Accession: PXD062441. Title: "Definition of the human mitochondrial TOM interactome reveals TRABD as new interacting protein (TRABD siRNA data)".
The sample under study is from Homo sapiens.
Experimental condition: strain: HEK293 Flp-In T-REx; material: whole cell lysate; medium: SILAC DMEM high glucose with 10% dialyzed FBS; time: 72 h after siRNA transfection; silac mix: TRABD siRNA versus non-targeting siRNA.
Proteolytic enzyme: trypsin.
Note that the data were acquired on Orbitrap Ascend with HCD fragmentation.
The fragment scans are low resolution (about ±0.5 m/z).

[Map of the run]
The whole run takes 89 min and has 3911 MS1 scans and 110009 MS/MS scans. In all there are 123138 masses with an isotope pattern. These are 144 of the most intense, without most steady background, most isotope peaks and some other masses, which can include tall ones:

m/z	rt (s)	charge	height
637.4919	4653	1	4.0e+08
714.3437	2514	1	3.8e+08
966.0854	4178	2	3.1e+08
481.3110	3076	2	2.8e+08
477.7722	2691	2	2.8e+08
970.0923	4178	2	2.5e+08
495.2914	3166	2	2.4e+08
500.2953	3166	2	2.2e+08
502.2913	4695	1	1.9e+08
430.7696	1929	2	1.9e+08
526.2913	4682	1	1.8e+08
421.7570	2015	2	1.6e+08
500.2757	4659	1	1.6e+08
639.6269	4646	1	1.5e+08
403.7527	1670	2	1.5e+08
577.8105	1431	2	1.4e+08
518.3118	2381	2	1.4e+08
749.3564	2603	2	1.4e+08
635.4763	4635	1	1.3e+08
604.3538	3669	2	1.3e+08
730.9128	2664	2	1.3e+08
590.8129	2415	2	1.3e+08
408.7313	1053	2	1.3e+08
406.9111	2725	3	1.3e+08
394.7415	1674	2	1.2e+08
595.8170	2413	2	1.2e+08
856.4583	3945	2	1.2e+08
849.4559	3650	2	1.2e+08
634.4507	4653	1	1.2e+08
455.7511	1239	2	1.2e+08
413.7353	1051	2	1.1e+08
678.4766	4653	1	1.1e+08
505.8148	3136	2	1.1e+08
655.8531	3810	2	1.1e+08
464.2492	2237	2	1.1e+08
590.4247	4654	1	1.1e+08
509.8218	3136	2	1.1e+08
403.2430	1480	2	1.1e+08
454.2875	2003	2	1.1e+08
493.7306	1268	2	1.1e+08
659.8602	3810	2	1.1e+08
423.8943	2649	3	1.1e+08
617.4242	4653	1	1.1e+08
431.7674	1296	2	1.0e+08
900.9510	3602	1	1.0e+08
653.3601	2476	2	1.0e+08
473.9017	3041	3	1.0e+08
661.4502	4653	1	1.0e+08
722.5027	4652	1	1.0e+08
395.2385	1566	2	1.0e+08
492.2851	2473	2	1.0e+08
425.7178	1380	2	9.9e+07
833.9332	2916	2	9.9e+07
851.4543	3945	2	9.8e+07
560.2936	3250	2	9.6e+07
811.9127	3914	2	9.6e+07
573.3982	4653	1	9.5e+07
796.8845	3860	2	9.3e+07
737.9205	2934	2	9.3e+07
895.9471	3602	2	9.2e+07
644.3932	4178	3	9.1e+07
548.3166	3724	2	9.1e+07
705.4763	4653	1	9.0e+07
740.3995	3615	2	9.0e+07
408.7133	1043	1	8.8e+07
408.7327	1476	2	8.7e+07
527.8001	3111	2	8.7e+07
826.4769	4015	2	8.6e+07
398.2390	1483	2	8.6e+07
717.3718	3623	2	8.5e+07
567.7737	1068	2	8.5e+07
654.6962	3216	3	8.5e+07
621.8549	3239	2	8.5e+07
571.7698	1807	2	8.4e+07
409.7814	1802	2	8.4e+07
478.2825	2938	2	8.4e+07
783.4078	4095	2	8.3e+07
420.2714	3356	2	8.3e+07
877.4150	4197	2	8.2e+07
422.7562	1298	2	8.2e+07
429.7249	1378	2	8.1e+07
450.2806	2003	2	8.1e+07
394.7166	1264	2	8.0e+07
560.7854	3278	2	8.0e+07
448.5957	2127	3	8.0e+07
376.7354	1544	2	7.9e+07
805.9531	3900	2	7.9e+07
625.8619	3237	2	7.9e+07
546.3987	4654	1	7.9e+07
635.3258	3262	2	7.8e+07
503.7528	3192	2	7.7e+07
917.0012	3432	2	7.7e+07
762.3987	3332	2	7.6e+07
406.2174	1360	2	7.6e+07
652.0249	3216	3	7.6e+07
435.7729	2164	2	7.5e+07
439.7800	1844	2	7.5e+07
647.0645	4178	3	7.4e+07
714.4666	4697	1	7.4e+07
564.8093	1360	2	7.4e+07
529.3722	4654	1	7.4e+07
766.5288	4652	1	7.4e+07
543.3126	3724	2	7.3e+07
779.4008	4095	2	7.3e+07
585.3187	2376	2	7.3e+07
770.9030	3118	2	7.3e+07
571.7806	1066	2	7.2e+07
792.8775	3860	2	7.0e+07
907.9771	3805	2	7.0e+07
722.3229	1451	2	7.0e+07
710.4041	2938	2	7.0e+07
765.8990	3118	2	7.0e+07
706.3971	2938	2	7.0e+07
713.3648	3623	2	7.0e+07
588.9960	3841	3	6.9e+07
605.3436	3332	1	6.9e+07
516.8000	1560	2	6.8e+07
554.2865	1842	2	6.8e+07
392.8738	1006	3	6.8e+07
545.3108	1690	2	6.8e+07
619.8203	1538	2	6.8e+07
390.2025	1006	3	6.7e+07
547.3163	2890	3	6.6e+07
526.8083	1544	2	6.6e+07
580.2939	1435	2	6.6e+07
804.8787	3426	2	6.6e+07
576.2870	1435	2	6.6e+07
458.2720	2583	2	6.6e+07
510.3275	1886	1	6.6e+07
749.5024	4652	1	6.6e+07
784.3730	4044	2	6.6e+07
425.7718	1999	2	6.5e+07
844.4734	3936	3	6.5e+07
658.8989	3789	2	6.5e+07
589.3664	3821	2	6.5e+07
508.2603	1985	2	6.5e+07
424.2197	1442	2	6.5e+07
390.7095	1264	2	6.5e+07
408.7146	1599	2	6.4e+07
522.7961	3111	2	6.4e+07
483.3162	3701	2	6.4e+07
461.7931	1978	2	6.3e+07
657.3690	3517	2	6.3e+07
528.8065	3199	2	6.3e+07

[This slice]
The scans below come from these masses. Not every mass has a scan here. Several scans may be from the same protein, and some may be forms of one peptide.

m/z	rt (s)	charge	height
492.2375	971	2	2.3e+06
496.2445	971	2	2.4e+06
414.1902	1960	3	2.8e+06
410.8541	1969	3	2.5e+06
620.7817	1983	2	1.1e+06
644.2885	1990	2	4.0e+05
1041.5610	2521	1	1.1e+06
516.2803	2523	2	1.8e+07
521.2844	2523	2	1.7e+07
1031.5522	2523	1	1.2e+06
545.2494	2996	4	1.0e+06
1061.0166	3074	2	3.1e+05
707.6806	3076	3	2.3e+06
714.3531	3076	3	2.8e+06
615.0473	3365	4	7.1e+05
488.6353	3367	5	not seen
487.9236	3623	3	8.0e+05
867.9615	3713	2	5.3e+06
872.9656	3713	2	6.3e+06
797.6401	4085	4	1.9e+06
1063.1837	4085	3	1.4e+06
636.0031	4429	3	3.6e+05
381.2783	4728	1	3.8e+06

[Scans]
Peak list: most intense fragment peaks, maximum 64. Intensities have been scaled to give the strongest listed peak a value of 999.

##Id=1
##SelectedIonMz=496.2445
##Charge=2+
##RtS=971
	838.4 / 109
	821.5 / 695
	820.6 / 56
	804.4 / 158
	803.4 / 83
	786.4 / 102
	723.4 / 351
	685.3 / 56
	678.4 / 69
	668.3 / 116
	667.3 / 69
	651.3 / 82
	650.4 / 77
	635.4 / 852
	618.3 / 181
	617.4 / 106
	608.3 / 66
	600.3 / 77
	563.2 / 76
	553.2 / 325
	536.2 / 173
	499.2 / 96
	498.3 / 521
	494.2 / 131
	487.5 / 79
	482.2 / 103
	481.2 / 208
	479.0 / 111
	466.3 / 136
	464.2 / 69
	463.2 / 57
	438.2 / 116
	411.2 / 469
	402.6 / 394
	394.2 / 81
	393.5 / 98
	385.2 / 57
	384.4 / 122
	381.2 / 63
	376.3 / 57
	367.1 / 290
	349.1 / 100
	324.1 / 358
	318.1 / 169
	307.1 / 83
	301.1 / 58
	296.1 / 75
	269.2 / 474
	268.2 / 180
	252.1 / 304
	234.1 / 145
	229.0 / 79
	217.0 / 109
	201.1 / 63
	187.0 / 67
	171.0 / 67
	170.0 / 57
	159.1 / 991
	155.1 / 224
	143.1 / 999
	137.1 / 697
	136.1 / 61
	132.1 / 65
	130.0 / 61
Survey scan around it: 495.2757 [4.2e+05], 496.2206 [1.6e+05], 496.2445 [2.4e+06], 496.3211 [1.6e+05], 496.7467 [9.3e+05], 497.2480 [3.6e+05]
Fragment annotation: y1 155.1; y2 269.2; y3 384.4; y4 498.3; y5 635.4; y5 2+ 318.1; y6 821.5; y6 2+ 411.2; b2 171.0; b4 494.2; b5 608.3; b6 723.4; y1-H2O 137.1; y4-NH3 481.2; y5-NH3 618.3; y6-H2O 803.4; y6-NH3 804.4; a2 143.1; a4 466.3; precursor-H2O 2+ 487.5; immonium W 159.1; y4 iso1 499.2
Best candidate: GIWHNDNK(+8.01) (prob. 0.99)
Protein: Creatine kinase B-type (CKB, P12277) (or a close relative)

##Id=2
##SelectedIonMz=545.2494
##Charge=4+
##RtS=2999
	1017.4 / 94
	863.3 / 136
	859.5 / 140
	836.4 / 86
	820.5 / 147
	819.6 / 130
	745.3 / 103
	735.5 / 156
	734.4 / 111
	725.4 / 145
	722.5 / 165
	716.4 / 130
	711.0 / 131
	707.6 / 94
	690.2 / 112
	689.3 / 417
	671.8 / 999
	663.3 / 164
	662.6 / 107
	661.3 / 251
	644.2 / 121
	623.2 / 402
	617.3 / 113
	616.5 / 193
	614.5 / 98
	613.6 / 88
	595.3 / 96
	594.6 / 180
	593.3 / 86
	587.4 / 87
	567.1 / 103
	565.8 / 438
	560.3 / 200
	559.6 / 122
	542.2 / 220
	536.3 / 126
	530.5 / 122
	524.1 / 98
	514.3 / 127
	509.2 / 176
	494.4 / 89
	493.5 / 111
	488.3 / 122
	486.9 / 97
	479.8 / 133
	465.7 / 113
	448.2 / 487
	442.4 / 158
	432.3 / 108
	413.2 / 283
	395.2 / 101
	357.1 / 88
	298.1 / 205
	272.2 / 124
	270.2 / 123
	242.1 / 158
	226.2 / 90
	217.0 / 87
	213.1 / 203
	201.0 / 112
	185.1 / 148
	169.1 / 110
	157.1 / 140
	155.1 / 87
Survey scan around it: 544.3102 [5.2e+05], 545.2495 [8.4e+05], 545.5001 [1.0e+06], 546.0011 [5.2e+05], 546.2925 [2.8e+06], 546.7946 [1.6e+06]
Fragment annotation: y1 155.1; y2 226.2; y3 357.1; y6 722.5; y7 859.5; y9 1017.4; y9 2+ 509.2; y10 2+ 565.8; y11 2+ 623.2; y12 2+ 671.8; y12 3+ 448.2; y13 2+ 745.3; b5 560.3; b6 689.3; b7 836.4; b3-H2O 298.1; b5-H2O 542.2; b6 iso1 690.2
Best candidate: FPAEDEFPDLSAHNNHMAK(+8.01) (prob. 0.99)
Protein: Creatine kinase B-type (CKB, P12277)

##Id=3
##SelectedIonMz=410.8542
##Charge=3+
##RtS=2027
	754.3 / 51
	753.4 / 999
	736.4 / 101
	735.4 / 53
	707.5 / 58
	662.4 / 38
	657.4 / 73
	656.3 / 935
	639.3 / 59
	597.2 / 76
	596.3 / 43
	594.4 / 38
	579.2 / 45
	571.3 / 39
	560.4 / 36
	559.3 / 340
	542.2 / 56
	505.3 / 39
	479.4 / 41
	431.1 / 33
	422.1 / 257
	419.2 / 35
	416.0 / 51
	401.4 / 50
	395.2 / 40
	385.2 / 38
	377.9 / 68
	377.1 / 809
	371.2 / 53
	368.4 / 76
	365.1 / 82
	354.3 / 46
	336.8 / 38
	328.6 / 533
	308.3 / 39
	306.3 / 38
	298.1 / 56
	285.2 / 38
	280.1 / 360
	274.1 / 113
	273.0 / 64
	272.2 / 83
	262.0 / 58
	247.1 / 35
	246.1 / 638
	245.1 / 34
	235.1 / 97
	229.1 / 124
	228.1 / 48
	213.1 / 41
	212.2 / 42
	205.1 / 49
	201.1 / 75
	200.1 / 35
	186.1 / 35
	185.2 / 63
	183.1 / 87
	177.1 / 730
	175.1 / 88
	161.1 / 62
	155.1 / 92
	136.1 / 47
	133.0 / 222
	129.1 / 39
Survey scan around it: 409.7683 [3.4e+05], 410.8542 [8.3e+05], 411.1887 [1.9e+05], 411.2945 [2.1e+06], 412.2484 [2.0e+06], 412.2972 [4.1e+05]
Fragment annotation: y1 175.1; y3 422.1; y4 559.3; y4 2+ 280.1; y5 656.3; y5 2+ 328.6; y6 753.4; y6 2+ 377.1; b2 205.1; b3 365.1; b3 2+ 183.1; y2-NH3 245.1; y4-NH3 542.2; y6-NH3 736.4; a2 177.1; y4 iso1 560.4; y5 iso1 657.4; y6 iso1 754.3
Best candidate: GFC(+57.02)LPPHC(+57.02)SR (prob. 0.99)
Protein: Creatine kinase B-type (CKB, P12277)

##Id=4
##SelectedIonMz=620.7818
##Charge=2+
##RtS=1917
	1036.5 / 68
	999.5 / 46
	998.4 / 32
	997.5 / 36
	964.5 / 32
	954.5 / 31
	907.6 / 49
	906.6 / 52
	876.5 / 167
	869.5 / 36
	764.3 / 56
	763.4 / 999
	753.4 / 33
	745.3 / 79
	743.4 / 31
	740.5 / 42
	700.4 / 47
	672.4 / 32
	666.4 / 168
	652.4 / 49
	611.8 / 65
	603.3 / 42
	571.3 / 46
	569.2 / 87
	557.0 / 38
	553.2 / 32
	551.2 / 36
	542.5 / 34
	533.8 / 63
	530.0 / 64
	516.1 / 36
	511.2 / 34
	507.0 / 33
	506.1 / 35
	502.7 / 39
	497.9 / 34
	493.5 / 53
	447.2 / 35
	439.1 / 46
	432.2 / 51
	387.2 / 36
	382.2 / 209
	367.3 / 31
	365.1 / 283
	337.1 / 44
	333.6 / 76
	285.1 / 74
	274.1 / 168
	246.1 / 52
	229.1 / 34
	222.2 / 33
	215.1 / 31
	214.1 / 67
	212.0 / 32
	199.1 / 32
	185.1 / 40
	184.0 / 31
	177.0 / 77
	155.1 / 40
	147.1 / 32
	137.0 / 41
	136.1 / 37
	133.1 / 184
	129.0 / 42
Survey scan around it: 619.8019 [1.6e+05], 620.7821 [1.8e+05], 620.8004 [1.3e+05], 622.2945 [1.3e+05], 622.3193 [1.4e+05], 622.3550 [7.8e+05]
Relative to scan 3, this peptide measures about 10.01 Da heavier. Recurring here: scan 3's b3. Moved by the same mass: scan 3's y1 to 185.1, y3 to 432.2, y4 to 569.2, y5 to 666.4, y6 to 763.4.
Fragment annotation: y1 185.1; y3 432.2; y4 569.2; y5 666.4; y6 763.4; y6 2+ 382.2; y7 876.5; y8 1036.5; b3 365.1; b6 672.4; y4-H2O 551.2; y6-H2O 745.3; a3 337.1; y6 iso1 764.3
Best candidate: GFC(+57.02)LPPHC(+57.02)SR(+10.01) (prob. 0.99)
Protein: Creatine kinase B-type (CKB, P12277)

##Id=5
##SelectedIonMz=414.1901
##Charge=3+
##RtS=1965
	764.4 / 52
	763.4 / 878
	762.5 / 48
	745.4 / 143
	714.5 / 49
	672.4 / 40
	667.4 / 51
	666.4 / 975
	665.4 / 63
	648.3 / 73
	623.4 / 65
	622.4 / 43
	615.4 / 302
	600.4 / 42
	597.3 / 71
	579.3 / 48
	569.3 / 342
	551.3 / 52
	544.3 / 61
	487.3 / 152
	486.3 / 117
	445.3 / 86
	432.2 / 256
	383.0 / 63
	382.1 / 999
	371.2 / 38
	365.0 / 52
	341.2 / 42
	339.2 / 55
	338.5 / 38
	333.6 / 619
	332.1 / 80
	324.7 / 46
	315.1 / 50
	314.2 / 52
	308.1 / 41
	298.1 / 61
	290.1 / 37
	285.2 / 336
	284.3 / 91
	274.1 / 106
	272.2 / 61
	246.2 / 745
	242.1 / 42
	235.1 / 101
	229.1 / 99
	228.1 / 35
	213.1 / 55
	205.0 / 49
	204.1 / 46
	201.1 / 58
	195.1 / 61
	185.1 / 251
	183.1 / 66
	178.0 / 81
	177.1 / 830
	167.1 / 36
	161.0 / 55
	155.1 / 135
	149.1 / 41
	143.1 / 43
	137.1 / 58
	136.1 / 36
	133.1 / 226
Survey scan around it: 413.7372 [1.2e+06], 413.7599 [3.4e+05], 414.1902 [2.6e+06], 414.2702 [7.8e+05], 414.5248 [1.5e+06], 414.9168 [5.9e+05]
Same neutral mass as scan 4, at another charge. Recurring here: that scan's b6, y1, y3, y4, y5, y6 and y6 2+.
Fragment annotation: y1 185.1; y2 272.2; y3 432.2; y4 569.3; y4 2+ 285.2; y5 666.4; y5 2+ 333.6; y6 763.4; y6 2+ 382.1; b6 672.4; y1-H2O 167.1; y4-H2O 551.3; y6-H2O 745.4; a2 177.1; y5 iso1 667.4; y6 iso1 764.4
Best candidate: GFC(+57.02)LPPHC(+57.02)SR(+10.01) (prob. 0.99)
Protein: Creatine kinase B-type (CKB, P12277)

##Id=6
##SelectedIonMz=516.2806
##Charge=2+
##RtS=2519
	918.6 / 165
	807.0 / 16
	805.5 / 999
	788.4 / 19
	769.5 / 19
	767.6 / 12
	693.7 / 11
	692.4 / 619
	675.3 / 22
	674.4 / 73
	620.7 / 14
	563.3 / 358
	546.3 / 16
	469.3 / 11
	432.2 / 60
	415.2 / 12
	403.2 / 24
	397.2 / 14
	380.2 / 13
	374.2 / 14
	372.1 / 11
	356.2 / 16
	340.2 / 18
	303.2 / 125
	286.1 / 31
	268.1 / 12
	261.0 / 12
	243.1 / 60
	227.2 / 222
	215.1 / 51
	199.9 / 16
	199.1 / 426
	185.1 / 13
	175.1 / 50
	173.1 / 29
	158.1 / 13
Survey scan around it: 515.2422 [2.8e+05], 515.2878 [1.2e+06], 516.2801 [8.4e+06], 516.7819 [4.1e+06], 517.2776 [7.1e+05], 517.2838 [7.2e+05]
Fragment annotation: y1 175.1; y2 303.2; y3 432.2; y4 563.3; y5 692.4; y6 805.5; y6 2+ 403.2; y7 918.6; b2 227.2; y2-NH3 286.1; y5-H2O 674.4; a2 199.1
Best candidate: LLIEMEQR (prob. 0.99)
Protein: Creatine kinase B-type (CKB, P12277)

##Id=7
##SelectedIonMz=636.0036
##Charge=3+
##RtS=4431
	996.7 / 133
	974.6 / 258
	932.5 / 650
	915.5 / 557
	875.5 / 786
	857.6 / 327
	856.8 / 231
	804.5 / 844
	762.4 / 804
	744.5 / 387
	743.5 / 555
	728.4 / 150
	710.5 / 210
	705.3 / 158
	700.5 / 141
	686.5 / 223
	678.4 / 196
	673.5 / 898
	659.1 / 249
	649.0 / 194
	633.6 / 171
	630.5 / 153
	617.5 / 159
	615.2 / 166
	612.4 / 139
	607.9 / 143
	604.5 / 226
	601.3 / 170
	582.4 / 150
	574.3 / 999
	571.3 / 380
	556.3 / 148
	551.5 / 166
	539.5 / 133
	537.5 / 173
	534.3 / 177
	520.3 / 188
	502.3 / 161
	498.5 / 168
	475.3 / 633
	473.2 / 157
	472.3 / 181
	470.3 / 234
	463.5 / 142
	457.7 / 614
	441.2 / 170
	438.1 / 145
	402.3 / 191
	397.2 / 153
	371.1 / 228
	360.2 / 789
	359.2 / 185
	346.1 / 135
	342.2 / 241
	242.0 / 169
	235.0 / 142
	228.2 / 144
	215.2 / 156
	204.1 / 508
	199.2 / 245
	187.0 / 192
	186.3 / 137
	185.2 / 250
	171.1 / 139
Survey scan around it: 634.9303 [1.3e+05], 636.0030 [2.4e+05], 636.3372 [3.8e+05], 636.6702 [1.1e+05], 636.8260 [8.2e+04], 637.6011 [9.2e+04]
Fragment annotation: none made
Best candidate: no reliable match

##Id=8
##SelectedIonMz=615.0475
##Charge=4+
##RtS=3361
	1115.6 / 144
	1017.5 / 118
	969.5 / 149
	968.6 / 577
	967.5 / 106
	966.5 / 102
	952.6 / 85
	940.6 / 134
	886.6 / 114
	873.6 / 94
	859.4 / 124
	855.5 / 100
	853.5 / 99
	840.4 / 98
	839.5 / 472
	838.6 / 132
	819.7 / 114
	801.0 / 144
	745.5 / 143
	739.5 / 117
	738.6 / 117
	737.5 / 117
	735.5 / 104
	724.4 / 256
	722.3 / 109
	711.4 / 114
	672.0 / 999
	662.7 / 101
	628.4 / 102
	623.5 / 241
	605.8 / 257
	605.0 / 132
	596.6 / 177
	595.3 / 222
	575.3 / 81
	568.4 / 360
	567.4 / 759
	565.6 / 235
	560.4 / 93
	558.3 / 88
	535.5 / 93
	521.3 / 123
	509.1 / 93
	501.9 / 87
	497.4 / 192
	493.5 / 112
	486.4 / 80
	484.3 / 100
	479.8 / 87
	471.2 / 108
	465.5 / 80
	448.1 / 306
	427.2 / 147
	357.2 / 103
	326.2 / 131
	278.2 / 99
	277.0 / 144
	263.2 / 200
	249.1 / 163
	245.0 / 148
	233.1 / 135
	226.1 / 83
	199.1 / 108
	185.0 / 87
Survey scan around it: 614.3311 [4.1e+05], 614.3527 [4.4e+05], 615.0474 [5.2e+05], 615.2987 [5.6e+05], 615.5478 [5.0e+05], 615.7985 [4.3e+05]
Against scan 2, this peptide measures about 279.19 Da heavier. The peaks in common include that scan's y2, y3, y6, y7, y9, y11 2+, y12 2+ and y13 2+. Moved by the same mass: that scan's b5 to 839.5 (b7 here), b6 to 968.6 (b8 here), b7 to 1115.6 (b9 here).
Fragment annotation: y2 226.1; y3 357.2; y6 722.3; y7 859.4; y9 1017.5; y11 2+ 623.5; y12 2+ 672.0; y13 2+ 745.5; y17 2+ 967.5; b3 427.2; b5 595.3; b6 724.4; b7 839.5; b8 968.6; b9 1115.6; b9 2+ 558.3; a5 567.4; b2-NH3 or b4 2+ 263.2; b7 iso1 840.4; b8 iso1 969.5
Best candidate: LR(+10.01)FPAEDEFPDLSAHNNHMAK(+8.01) (prob. 0.99)
Protein: Creatine kinase B-type (CKB, P12277)

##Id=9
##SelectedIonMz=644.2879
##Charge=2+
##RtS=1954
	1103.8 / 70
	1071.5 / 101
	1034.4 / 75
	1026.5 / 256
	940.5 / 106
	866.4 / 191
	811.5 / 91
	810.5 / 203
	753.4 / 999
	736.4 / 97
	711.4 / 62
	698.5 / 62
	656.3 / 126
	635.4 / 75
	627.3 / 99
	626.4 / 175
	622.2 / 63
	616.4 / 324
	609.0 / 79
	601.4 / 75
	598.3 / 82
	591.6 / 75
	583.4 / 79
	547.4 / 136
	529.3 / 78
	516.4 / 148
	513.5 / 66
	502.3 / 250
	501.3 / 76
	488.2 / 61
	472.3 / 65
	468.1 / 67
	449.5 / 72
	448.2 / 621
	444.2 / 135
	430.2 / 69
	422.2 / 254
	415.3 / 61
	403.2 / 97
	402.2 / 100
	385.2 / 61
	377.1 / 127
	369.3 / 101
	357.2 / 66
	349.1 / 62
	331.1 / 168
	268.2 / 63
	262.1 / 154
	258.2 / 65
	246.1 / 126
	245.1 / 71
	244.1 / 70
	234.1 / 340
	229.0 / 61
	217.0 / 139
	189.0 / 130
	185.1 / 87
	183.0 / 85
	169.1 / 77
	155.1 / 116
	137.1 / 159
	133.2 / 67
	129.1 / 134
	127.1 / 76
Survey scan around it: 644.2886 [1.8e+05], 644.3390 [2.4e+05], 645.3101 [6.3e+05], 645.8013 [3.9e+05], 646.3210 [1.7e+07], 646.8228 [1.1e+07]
Fragment annotation: y5 656.3; y6 753.4; y8 1026.5; y6-NH3 736.4; b2-H2O 244.1; b6-H2O 711.4; a2 234.1; y2 or b2 262.1; b3 or y3 422.2; y7 or b7 866.4; precursor-H2O 2+ 635.4
Best candidate: (+57.02)-GFC(+57.02)LPPHC(+57.02)SR (prob. 0.70)
Protein: Creatine kinase B-type (CKB, P12277), if the peptide is right

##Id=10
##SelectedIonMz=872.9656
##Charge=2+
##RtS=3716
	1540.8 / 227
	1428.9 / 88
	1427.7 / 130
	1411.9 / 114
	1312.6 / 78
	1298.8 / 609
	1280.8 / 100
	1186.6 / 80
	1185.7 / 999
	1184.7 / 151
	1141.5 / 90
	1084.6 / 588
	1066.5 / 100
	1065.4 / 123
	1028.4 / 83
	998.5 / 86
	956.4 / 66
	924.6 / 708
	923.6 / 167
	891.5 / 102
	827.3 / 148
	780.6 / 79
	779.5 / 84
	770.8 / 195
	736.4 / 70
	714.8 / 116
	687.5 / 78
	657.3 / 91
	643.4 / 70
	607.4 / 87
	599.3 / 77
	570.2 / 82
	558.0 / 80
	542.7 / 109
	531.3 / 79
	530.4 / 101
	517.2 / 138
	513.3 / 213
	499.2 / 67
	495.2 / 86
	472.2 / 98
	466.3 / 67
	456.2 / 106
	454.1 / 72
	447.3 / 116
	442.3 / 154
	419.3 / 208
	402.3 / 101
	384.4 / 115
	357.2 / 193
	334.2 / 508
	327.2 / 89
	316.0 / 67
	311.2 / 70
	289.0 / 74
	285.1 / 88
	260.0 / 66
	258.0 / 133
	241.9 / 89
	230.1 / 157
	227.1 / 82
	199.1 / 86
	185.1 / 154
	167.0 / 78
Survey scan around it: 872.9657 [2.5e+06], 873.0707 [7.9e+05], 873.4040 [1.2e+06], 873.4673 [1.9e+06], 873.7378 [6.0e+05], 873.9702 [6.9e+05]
Fragment annotation: y1 185.1; y4 456.2; y5 513.3; y9 924.6; y10 1084.6; y11 1185.7; y12 1298.8; y13 1411.9; b3 334.2; b4 447.3; y1-H2O 167.0; y12-H2O 1280.8; b6-H2O 643.4; a4 419.3; y11 iso1 1186.6
Best candidate: LGYILTC(+57.02)PSNLGTGLR(+10.01) (prob. 0.99)
Protein: Creatine kinase B-type (CKB, P12277) (or a close relative)

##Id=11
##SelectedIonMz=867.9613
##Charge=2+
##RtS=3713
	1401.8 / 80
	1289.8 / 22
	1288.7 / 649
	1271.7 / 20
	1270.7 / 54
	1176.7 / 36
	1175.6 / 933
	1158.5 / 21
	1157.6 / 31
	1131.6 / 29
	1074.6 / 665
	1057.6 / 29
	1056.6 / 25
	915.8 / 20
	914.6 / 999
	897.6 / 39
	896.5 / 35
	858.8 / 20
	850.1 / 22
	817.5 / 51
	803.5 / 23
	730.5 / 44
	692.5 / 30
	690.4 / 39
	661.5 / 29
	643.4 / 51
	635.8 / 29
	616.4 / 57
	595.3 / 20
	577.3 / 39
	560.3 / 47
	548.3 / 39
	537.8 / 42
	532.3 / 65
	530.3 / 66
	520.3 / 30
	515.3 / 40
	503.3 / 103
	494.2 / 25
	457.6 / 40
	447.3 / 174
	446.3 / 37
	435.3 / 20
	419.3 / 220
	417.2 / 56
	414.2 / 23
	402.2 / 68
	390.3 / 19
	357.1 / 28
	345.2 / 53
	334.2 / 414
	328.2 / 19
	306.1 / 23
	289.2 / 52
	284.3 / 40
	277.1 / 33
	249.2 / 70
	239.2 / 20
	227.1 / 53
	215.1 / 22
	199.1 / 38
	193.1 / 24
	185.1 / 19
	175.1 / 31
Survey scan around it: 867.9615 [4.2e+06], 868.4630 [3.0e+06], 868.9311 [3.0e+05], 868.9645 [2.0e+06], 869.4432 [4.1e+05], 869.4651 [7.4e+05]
Compared with scan 10, this peptide measures about 10.01 Da lighter. Recurring here: scan 10's b3 and b4. Moved by the same mass: scan 10's y1 to 175.1, y4 to 446.3, y5 to 503.3, y9 to 914.6, y10 to 1074.6.
Fragment annotation: y1 175.1; y3 345.2; y4 446.3; y5 503.3; y6 616.4; y7 730.5; y8 817.5; y9 914.6; y10 1074.6; y10 2+ 537.8; y11 1175.6; y12 1288.7; y13 1401.8; b3 334.2; b4 447.3; b5 560.3; b6 661.5; y3-NH3 328.2; y9-H2O 896.5; y9-NH3 897.6; y10-H2O 1056.6; y10-NH3 1057.6; y11-H2O 1157.6; y12-H2O 1270.7; b6-H2O 643.4; b7-H2O 803.5; a3 306.1; a4 419.3; a5 532.3; y11 iso1 1176.7
Best candidate: LGYILTC(+57.02)PSNLGTGLR (prob. 0.99)
Protein: Creatine kinase B-type (CKB, P12277) (or a close relative)

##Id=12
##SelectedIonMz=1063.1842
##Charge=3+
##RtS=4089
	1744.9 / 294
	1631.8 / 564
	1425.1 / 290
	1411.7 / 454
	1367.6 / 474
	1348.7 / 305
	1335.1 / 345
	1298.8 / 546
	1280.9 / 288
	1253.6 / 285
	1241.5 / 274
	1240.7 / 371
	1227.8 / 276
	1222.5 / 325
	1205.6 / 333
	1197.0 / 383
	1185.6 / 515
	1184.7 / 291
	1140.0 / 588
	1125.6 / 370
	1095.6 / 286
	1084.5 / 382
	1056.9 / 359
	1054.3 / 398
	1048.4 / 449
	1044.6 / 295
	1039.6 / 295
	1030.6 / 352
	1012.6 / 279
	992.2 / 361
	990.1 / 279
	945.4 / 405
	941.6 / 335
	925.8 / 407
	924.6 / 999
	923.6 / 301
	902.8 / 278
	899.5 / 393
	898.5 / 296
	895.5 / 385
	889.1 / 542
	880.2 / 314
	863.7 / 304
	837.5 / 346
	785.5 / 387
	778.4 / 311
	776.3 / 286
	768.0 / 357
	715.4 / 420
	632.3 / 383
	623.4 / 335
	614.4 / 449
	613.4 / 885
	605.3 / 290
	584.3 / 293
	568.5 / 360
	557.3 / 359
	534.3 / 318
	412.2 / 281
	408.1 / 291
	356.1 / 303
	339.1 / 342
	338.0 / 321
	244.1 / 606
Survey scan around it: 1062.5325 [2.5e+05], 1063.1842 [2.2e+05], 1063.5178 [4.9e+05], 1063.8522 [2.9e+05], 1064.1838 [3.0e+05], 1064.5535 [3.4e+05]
Relative to scan 10, this peptide measures about 1442.61 Da heavier. Recurring here: scan 10's y9, y10, y11, y12 and y13.
Fragment annotation: y9 924.6; y10 1084.5; y11 1185.6; y12 1298.8; y13 1411.7; y15 1631.8; y16 1744.9; y17 2+ 941.6; y18 2+ 990.1; y20 2+ 1140.0; y21 2+ 1205.6; y24 2+ 1425.1; b3 339.1; b6 778.4; b8 1095.6; b9 2+ 605.3; b14 2+ 889.1; b15 2+ or b24 3+ 945.4
Best candidate: SK(+8.01)DYEFMWNPHLGYILTC(+57.02)PSNLGTGLR(+10.01) (prob. 0.99)
Protein: Creatine kinase B-type (CKB, P12277)

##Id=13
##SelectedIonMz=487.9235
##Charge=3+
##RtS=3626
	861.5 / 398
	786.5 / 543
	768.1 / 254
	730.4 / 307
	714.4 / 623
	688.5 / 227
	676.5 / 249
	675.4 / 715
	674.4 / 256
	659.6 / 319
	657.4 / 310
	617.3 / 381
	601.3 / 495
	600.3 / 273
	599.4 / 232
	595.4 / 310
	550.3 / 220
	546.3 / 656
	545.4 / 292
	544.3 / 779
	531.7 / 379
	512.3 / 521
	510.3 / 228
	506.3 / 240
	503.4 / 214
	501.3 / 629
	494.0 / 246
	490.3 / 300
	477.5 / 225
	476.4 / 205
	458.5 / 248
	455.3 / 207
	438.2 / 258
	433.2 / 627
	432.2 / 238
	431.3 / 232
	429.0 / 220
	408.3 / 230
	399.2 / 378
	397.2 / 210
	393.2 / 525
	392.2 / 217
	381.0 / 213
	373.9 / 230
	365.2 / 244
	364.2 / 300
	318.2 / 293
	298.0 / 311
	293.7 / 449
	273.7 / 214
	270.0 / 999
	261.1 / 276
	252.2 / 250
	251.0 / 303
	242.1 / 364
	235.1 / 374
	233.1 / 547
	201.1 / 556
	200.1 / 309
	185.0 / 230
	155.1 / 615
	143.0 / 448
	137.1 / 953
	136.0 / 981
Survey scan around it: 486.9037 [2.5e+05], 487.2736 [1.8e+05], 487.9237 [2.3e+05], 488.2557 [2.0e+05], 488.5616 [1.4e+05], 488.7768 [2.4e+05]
Fragment annotation: y1 155.1; y2 270.0; y3 433.2; y4 546.3; y4 2+ 273.7; y5 675.4; b3 399.2; b3 2+ 200.1; b4 512.3; b8-H2O 2+ 506.3; immonium Y 136.0; y5 iso1 676.5
Best candidate: FK(+8.01)DIFQEIYDK(+8.01) (prob. 0.99)
Protein: Isocitrate dehydrogenase [NADP] cytoplasmic (IDH1, O75874)

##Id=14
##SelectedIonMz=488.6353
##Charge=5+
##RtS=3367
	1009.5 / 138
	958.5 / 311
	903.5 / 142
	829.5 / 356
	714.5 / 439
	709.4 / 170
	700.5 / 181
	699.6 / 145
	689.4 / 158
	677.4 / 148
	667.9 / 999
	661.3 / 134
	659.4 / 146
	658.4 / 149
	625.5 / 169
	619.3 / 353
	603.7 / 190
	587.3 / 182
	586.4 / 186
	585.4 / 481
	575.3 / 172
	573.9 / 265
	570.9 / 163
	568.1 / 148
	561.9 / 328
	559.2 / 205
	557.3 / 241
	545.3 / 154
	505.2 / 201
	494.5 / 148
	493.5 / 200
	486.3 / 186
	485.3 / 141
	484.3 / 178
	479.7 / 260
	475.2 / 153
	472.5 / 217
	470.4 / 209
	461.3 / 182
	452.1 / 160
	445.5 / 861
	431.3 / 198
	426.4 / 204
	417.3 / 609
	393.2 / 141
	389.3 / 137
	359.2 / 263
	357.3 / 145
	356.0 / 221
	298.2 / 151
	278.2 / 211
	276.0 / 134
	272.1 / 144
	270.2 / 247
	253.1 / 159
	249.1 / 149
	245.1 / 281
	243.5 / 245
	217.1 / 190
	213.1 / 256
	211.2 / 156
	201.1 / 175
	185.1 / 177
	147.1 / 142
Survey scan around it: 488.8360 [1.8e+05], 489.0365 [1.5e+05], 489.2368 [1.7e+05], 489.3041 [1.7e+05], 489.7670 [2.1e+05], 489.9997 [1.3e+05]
Fragment annotation: y1 147.1; y4 486.3; y7 2+ 426.4; y9 1009.5; y9 2+ 505.2; y10 2+ 561.9; y11 2+ 619.3; y12 2+ 667.9; y12 3+ 445.5; b2 270.2; b3 417.3; b5 585.4; b7 829.5; b8 958.5; a3 389.3; b6 or y6 714.5; b5 iso1 586.4
Best candidate: LRFPAEDEFPDLSAHNNHMAK (prob. 0.99)
Protein: Creatine kinase B-type (CKB, P12277)

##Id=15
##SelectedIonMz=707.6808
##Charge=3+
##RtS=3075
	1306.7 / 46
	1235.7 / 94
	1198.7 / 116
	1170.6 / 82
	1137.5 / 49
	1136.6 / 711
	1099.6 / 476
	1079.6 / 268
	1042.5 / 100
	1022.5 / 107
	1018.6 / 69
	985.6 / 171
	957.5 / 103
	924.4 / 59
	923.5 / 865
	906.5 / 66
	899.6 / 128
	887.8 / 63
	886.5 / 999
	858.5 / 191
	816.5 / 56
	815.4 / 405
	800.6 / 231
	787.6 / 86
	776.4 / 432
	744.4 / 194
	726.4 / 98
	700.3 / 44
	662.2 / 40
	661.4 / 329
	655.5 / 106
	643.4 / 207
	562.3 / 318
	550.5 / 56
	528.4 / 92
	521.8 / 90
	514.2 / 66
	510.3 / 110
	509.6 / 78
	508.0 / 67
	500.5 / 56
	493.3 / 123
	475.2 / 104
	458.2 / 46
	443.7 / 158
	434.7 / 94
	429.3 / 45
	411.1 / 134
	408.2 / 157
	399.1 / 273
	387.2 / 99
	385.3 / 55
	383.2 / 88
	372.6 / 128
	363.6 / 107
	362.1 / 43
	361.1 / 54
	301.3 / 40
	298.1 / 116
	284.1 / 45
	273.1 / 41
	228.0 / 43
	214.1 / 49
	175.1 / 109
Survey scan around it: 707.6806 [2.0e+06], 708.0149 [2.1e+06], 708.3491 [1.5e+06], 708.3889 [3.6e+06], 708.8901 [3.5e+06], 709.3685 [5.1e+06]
Fragment annotation: y1 175.1; y3 361.1; y4 475.2; y5 562.3; y6 661.4; y7 776.4; y8 923.5; y9 1022.5; y10 1079.6; y11 1136.6; y12 1235.7; y13 1306.7; b2 214.1; b5 429.3; b6 528.4; b7 643.4; b8 744.4; b8 2+ 372.6; b9 815.4; b9 2+ 408.2; b10 886.5; b10 2+ 443.7; b11 985.6; b11 2+ 493.3; b12 1042.5; b12 2+ 521.8; b13 1099.6; b13 2+ 550.5; b14 1198.7; y2-NH3 273.1; y4-NH3 458.2; y8-NH3 906.5; b6-H2O 510.3; b8-H2O 726.4; a10 858.5; y6 iso1 662.2; b9 iso1 816.5; y8 iso1 924.4; y11 iso1 1137.5
Best candidate: RGTGGVDTAAVGGVFDVSNADR (prob. 0.99)
Protein: Creatine kinase B-type (CKB, P12277)

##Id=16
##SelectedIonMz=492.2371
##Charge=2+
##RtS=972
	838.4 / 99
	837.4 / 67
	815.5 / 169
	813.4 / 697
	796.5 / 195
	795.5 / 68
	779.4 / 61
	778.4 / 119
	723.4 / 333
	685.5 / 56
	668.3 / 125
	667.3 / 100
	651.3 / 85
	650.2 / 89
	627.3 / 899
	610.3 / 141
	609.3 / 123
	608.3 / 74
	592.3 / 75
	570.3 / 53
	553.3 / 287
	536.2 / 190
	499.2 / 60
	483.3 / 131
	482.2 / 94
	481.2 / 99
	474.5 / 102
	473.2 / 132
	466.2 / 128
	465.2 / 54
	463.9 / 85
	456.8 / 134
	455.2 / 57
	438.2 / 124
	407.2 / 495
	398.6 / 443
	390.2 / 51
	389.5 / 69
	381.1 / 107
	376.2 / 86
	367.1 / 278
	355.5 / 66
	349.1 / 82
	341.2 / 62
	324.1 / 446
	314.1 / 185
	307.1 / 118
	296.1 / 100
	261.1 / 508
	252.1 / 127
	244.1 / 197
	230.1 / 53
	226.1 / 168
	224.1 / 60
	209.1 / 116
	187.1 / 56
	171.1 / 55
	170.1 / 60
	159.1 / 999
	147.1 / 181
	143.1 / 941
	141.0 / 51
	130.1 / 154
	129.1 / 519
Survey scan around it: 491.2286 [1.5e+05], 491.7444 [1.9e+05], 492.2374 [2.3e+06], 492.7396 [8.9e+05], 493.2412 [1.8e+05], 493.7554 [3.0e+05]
Relative to scan 1, this peptide measures about 8.01 Da lighter. The peaks in common include that scan's b5 and b6. Shifted by that mass: scan 1's y1 to 147.1, y2 to 261.1, y3 to 376.2, y5 to 627.3, y6 to 813.4.
Fragment annotation: y1 147.1; y2 261.1; y3 376.2; y5 627.3; y6 813.4; y6 2+ 407.2; y7 2+ 463.9; b5 608.3; b6 723.4; b7 837.4; y1-H2O 129.1; y4-NH3 473.2; y5-H2O 609.3; y5-NH3 610.3; y6-H2O 795.5; a2 143.1; precursor-H2O 2+ 483.3; immonium W 159.1
Best candidate: GIWHNDNK (prob. 0.99)
Protein: Creatine kinase B-type (CKB, P12277) (or a close relative)

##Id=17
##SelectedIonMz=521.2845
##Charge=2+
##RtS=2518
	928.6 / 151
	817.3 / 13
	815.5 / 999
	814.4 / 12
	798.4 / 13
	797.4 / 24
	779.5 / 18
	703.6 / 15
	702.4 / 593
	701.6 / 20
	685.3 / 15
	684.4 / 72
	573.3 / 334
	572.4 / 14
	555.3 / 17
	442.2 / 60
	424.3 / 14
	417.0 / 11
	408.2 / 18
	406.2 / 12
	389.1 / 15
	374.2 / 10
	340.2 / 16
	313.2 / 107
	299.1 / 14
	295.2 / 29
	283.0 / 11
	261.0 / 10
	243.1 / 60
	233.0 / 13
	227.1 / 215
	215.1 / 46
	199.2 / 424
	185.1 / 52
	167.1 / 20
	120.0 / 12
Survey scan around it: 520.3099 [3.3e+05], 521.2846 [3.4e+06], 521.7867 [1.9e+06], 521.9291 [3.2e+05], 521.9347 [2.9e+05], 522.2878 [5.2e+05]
Relative to scan 6, the neutral mass is about 10.01 Da heavier. Recurring here: scan 6's b2. Shifted by that mass: scan 6's y1 to 185.1, y2 to 313.2, y3 to 442.2, y4 to 573.3, y5 to 702.4.
Fragment annotation: y1 185.1; y2 313.2; y3 442.2; y4 573.3; y5 702.4; y6 815.5; y7 928.6; b2 227.1; y1-H2O 167.1; y2-H2O 295.2; y5-H2O 684.4; y6-H2O 797.4; a2 199.2
Best candidate: LLIEMEQR(+10.01) (prob. 0.99)
Protein: Creatine kinase B-type (CKB, P12277)

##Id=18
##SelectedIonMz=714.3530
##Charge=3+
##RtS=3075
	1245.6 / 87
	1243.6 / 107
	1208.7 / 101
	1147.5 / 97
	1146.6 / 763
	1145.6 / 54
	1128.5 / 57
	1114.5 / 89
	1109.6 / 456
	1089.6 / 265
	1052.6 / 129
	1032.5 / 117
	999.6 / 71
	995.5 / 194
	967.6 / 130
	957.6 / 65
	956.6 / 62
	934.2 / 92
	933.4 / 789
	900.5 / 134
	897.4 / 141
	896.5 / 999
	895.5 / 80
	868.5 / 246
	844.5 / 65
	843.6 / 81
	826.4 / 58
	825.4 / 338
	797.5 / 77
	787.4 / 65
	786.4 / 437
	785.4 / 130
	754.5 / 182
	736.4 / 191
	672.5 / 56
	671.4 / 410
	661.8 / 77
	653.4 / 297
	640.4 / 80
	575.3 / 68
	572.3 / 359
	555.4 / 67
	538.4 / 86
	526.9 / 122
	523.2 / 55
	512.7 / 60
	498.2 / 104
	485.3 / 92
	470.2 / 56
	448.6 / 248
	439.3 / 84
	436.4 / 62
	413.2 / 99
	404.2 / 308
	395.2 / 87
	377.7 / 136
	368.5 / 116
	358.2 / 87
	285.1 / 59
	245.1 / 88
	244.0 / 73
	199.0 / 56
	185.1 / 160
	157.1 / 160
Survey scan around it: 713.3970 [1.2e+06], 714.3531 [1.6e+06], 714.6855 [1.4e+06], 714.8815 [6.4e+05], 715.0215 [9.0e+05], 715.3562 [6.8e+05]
Fragment annotation: y1 185.1; y4 485.3; y5 572.3; y6 671.4; y7 786.4; y8 933.4; y9 1032.5; y10 1089.6; y11 1146.6; y12 1245.6; b5 439.3; b6 538.4; b7 653.4; b8 754.5; b8 2+ 377.7; b9 825.4; b9 2+ 413.2; b10 896.5; b11 995.5; b11 2+ 498.2; b12 1052.6; b12 2+ 526.9; b13 1109.6; b14 1208.7; b17 2+ 785.4; y11-H2O 1128.5; a9 797.5; a10 868.5; y6 iso1 672.5; y7 iso1 787.4; b9 iso1 826.4; b10 iso1 897.4; y11 iso1 1147.5
Best candidate: R(+10.01)GTGGVDTAAVGGVFDVSNADR(+10.01) (prob. 0.99)
Protein: Creatine kinase B-type (CKB, P12277)

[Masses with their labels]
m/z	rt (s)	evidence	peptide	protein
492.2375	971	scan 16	GIWHNDNK	CKB (or a close relative)
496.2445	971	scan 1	GIWHNDNK(+8.01)	CKB (or a close relative)
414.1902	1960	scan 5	GFC(+57.02)LPPHC(+57.02)SR(+10.01)	CKB
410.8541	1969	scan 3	GFC(+57.02)LPPHC(+57.02)SR	CKB
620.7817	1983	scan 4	GFC(+57.02)LPPHC(+57.02)SR(+10.01)	CKB
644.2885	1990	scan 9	(+57.02)-GFC(+57.02)LPPHC(+57.02)SR (uncertain)	CKB, if the peptide is right
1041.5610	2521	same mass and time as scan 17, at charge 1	LLIEMEQR(+10.01)	CKB
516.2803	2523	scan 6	LLIEMEQR	CKB
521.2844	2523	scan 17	LLIEMEQR(+10.01)	CKB
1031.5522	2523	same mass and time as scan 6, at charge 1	LLIEMEQR	CKB
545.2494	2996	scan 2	FPAEDEFPDLSAHNNHMAK(+8.01)	CKB
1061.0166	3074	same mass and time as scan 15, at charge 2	RGTGGVDTAAVGGVFDVSNADR	CKB
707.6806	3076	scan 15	RGTGGVDTAAVGGVFDVSNADR	CKB
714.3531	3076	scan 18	R(+10.01)GTGGVDTAAVGGVFDVSNADR(+10.01)	CKB
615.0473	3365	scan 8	LR(+10.01)FPAEDEFPDLSAHNNHMAK(+8.01)	CKB
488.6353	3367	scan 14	LRFPAEDEFPDLSAHNNHMAK	CKB
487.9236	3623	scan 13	FK(+8.01)DIFQEIYDK(+8.01)	IDH1
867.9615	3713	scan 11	LGYILTC(+57.02)PSNLGTGLR	CKB (or a close relative)
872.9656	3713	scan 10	LGYILTC(+57.02)PSNLGTGLR(+10.01)	CKB (or a close relative)
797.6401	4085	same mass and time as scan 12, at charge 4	SK(+8.01)DYEFMWNPHLGYILTC(+57.02)PSNLGTGLR(+10.01)	CKB
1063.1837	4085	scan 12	SK(+8.01)DYEFMWNPHLGYILTC(+57.02)PSNLGTGLR(+10.01)	CKB
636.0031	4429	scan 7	unlabelled	-
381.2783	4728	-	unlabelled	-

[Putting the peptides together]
- Scans 1, 2, 3, 4, 5, 6, 8, 10, 11, 12, 14, 15, 16, 17 and 18: 8 peptides of Creatine kinase B-type (CKB, P12277). These scans cover residues 12-32, 139-148, 216-223, 266-292, 320-341 and 359-366 of its 381 residues. 2 of the peptides could also come from a close relative. Scan 9 may belong here too.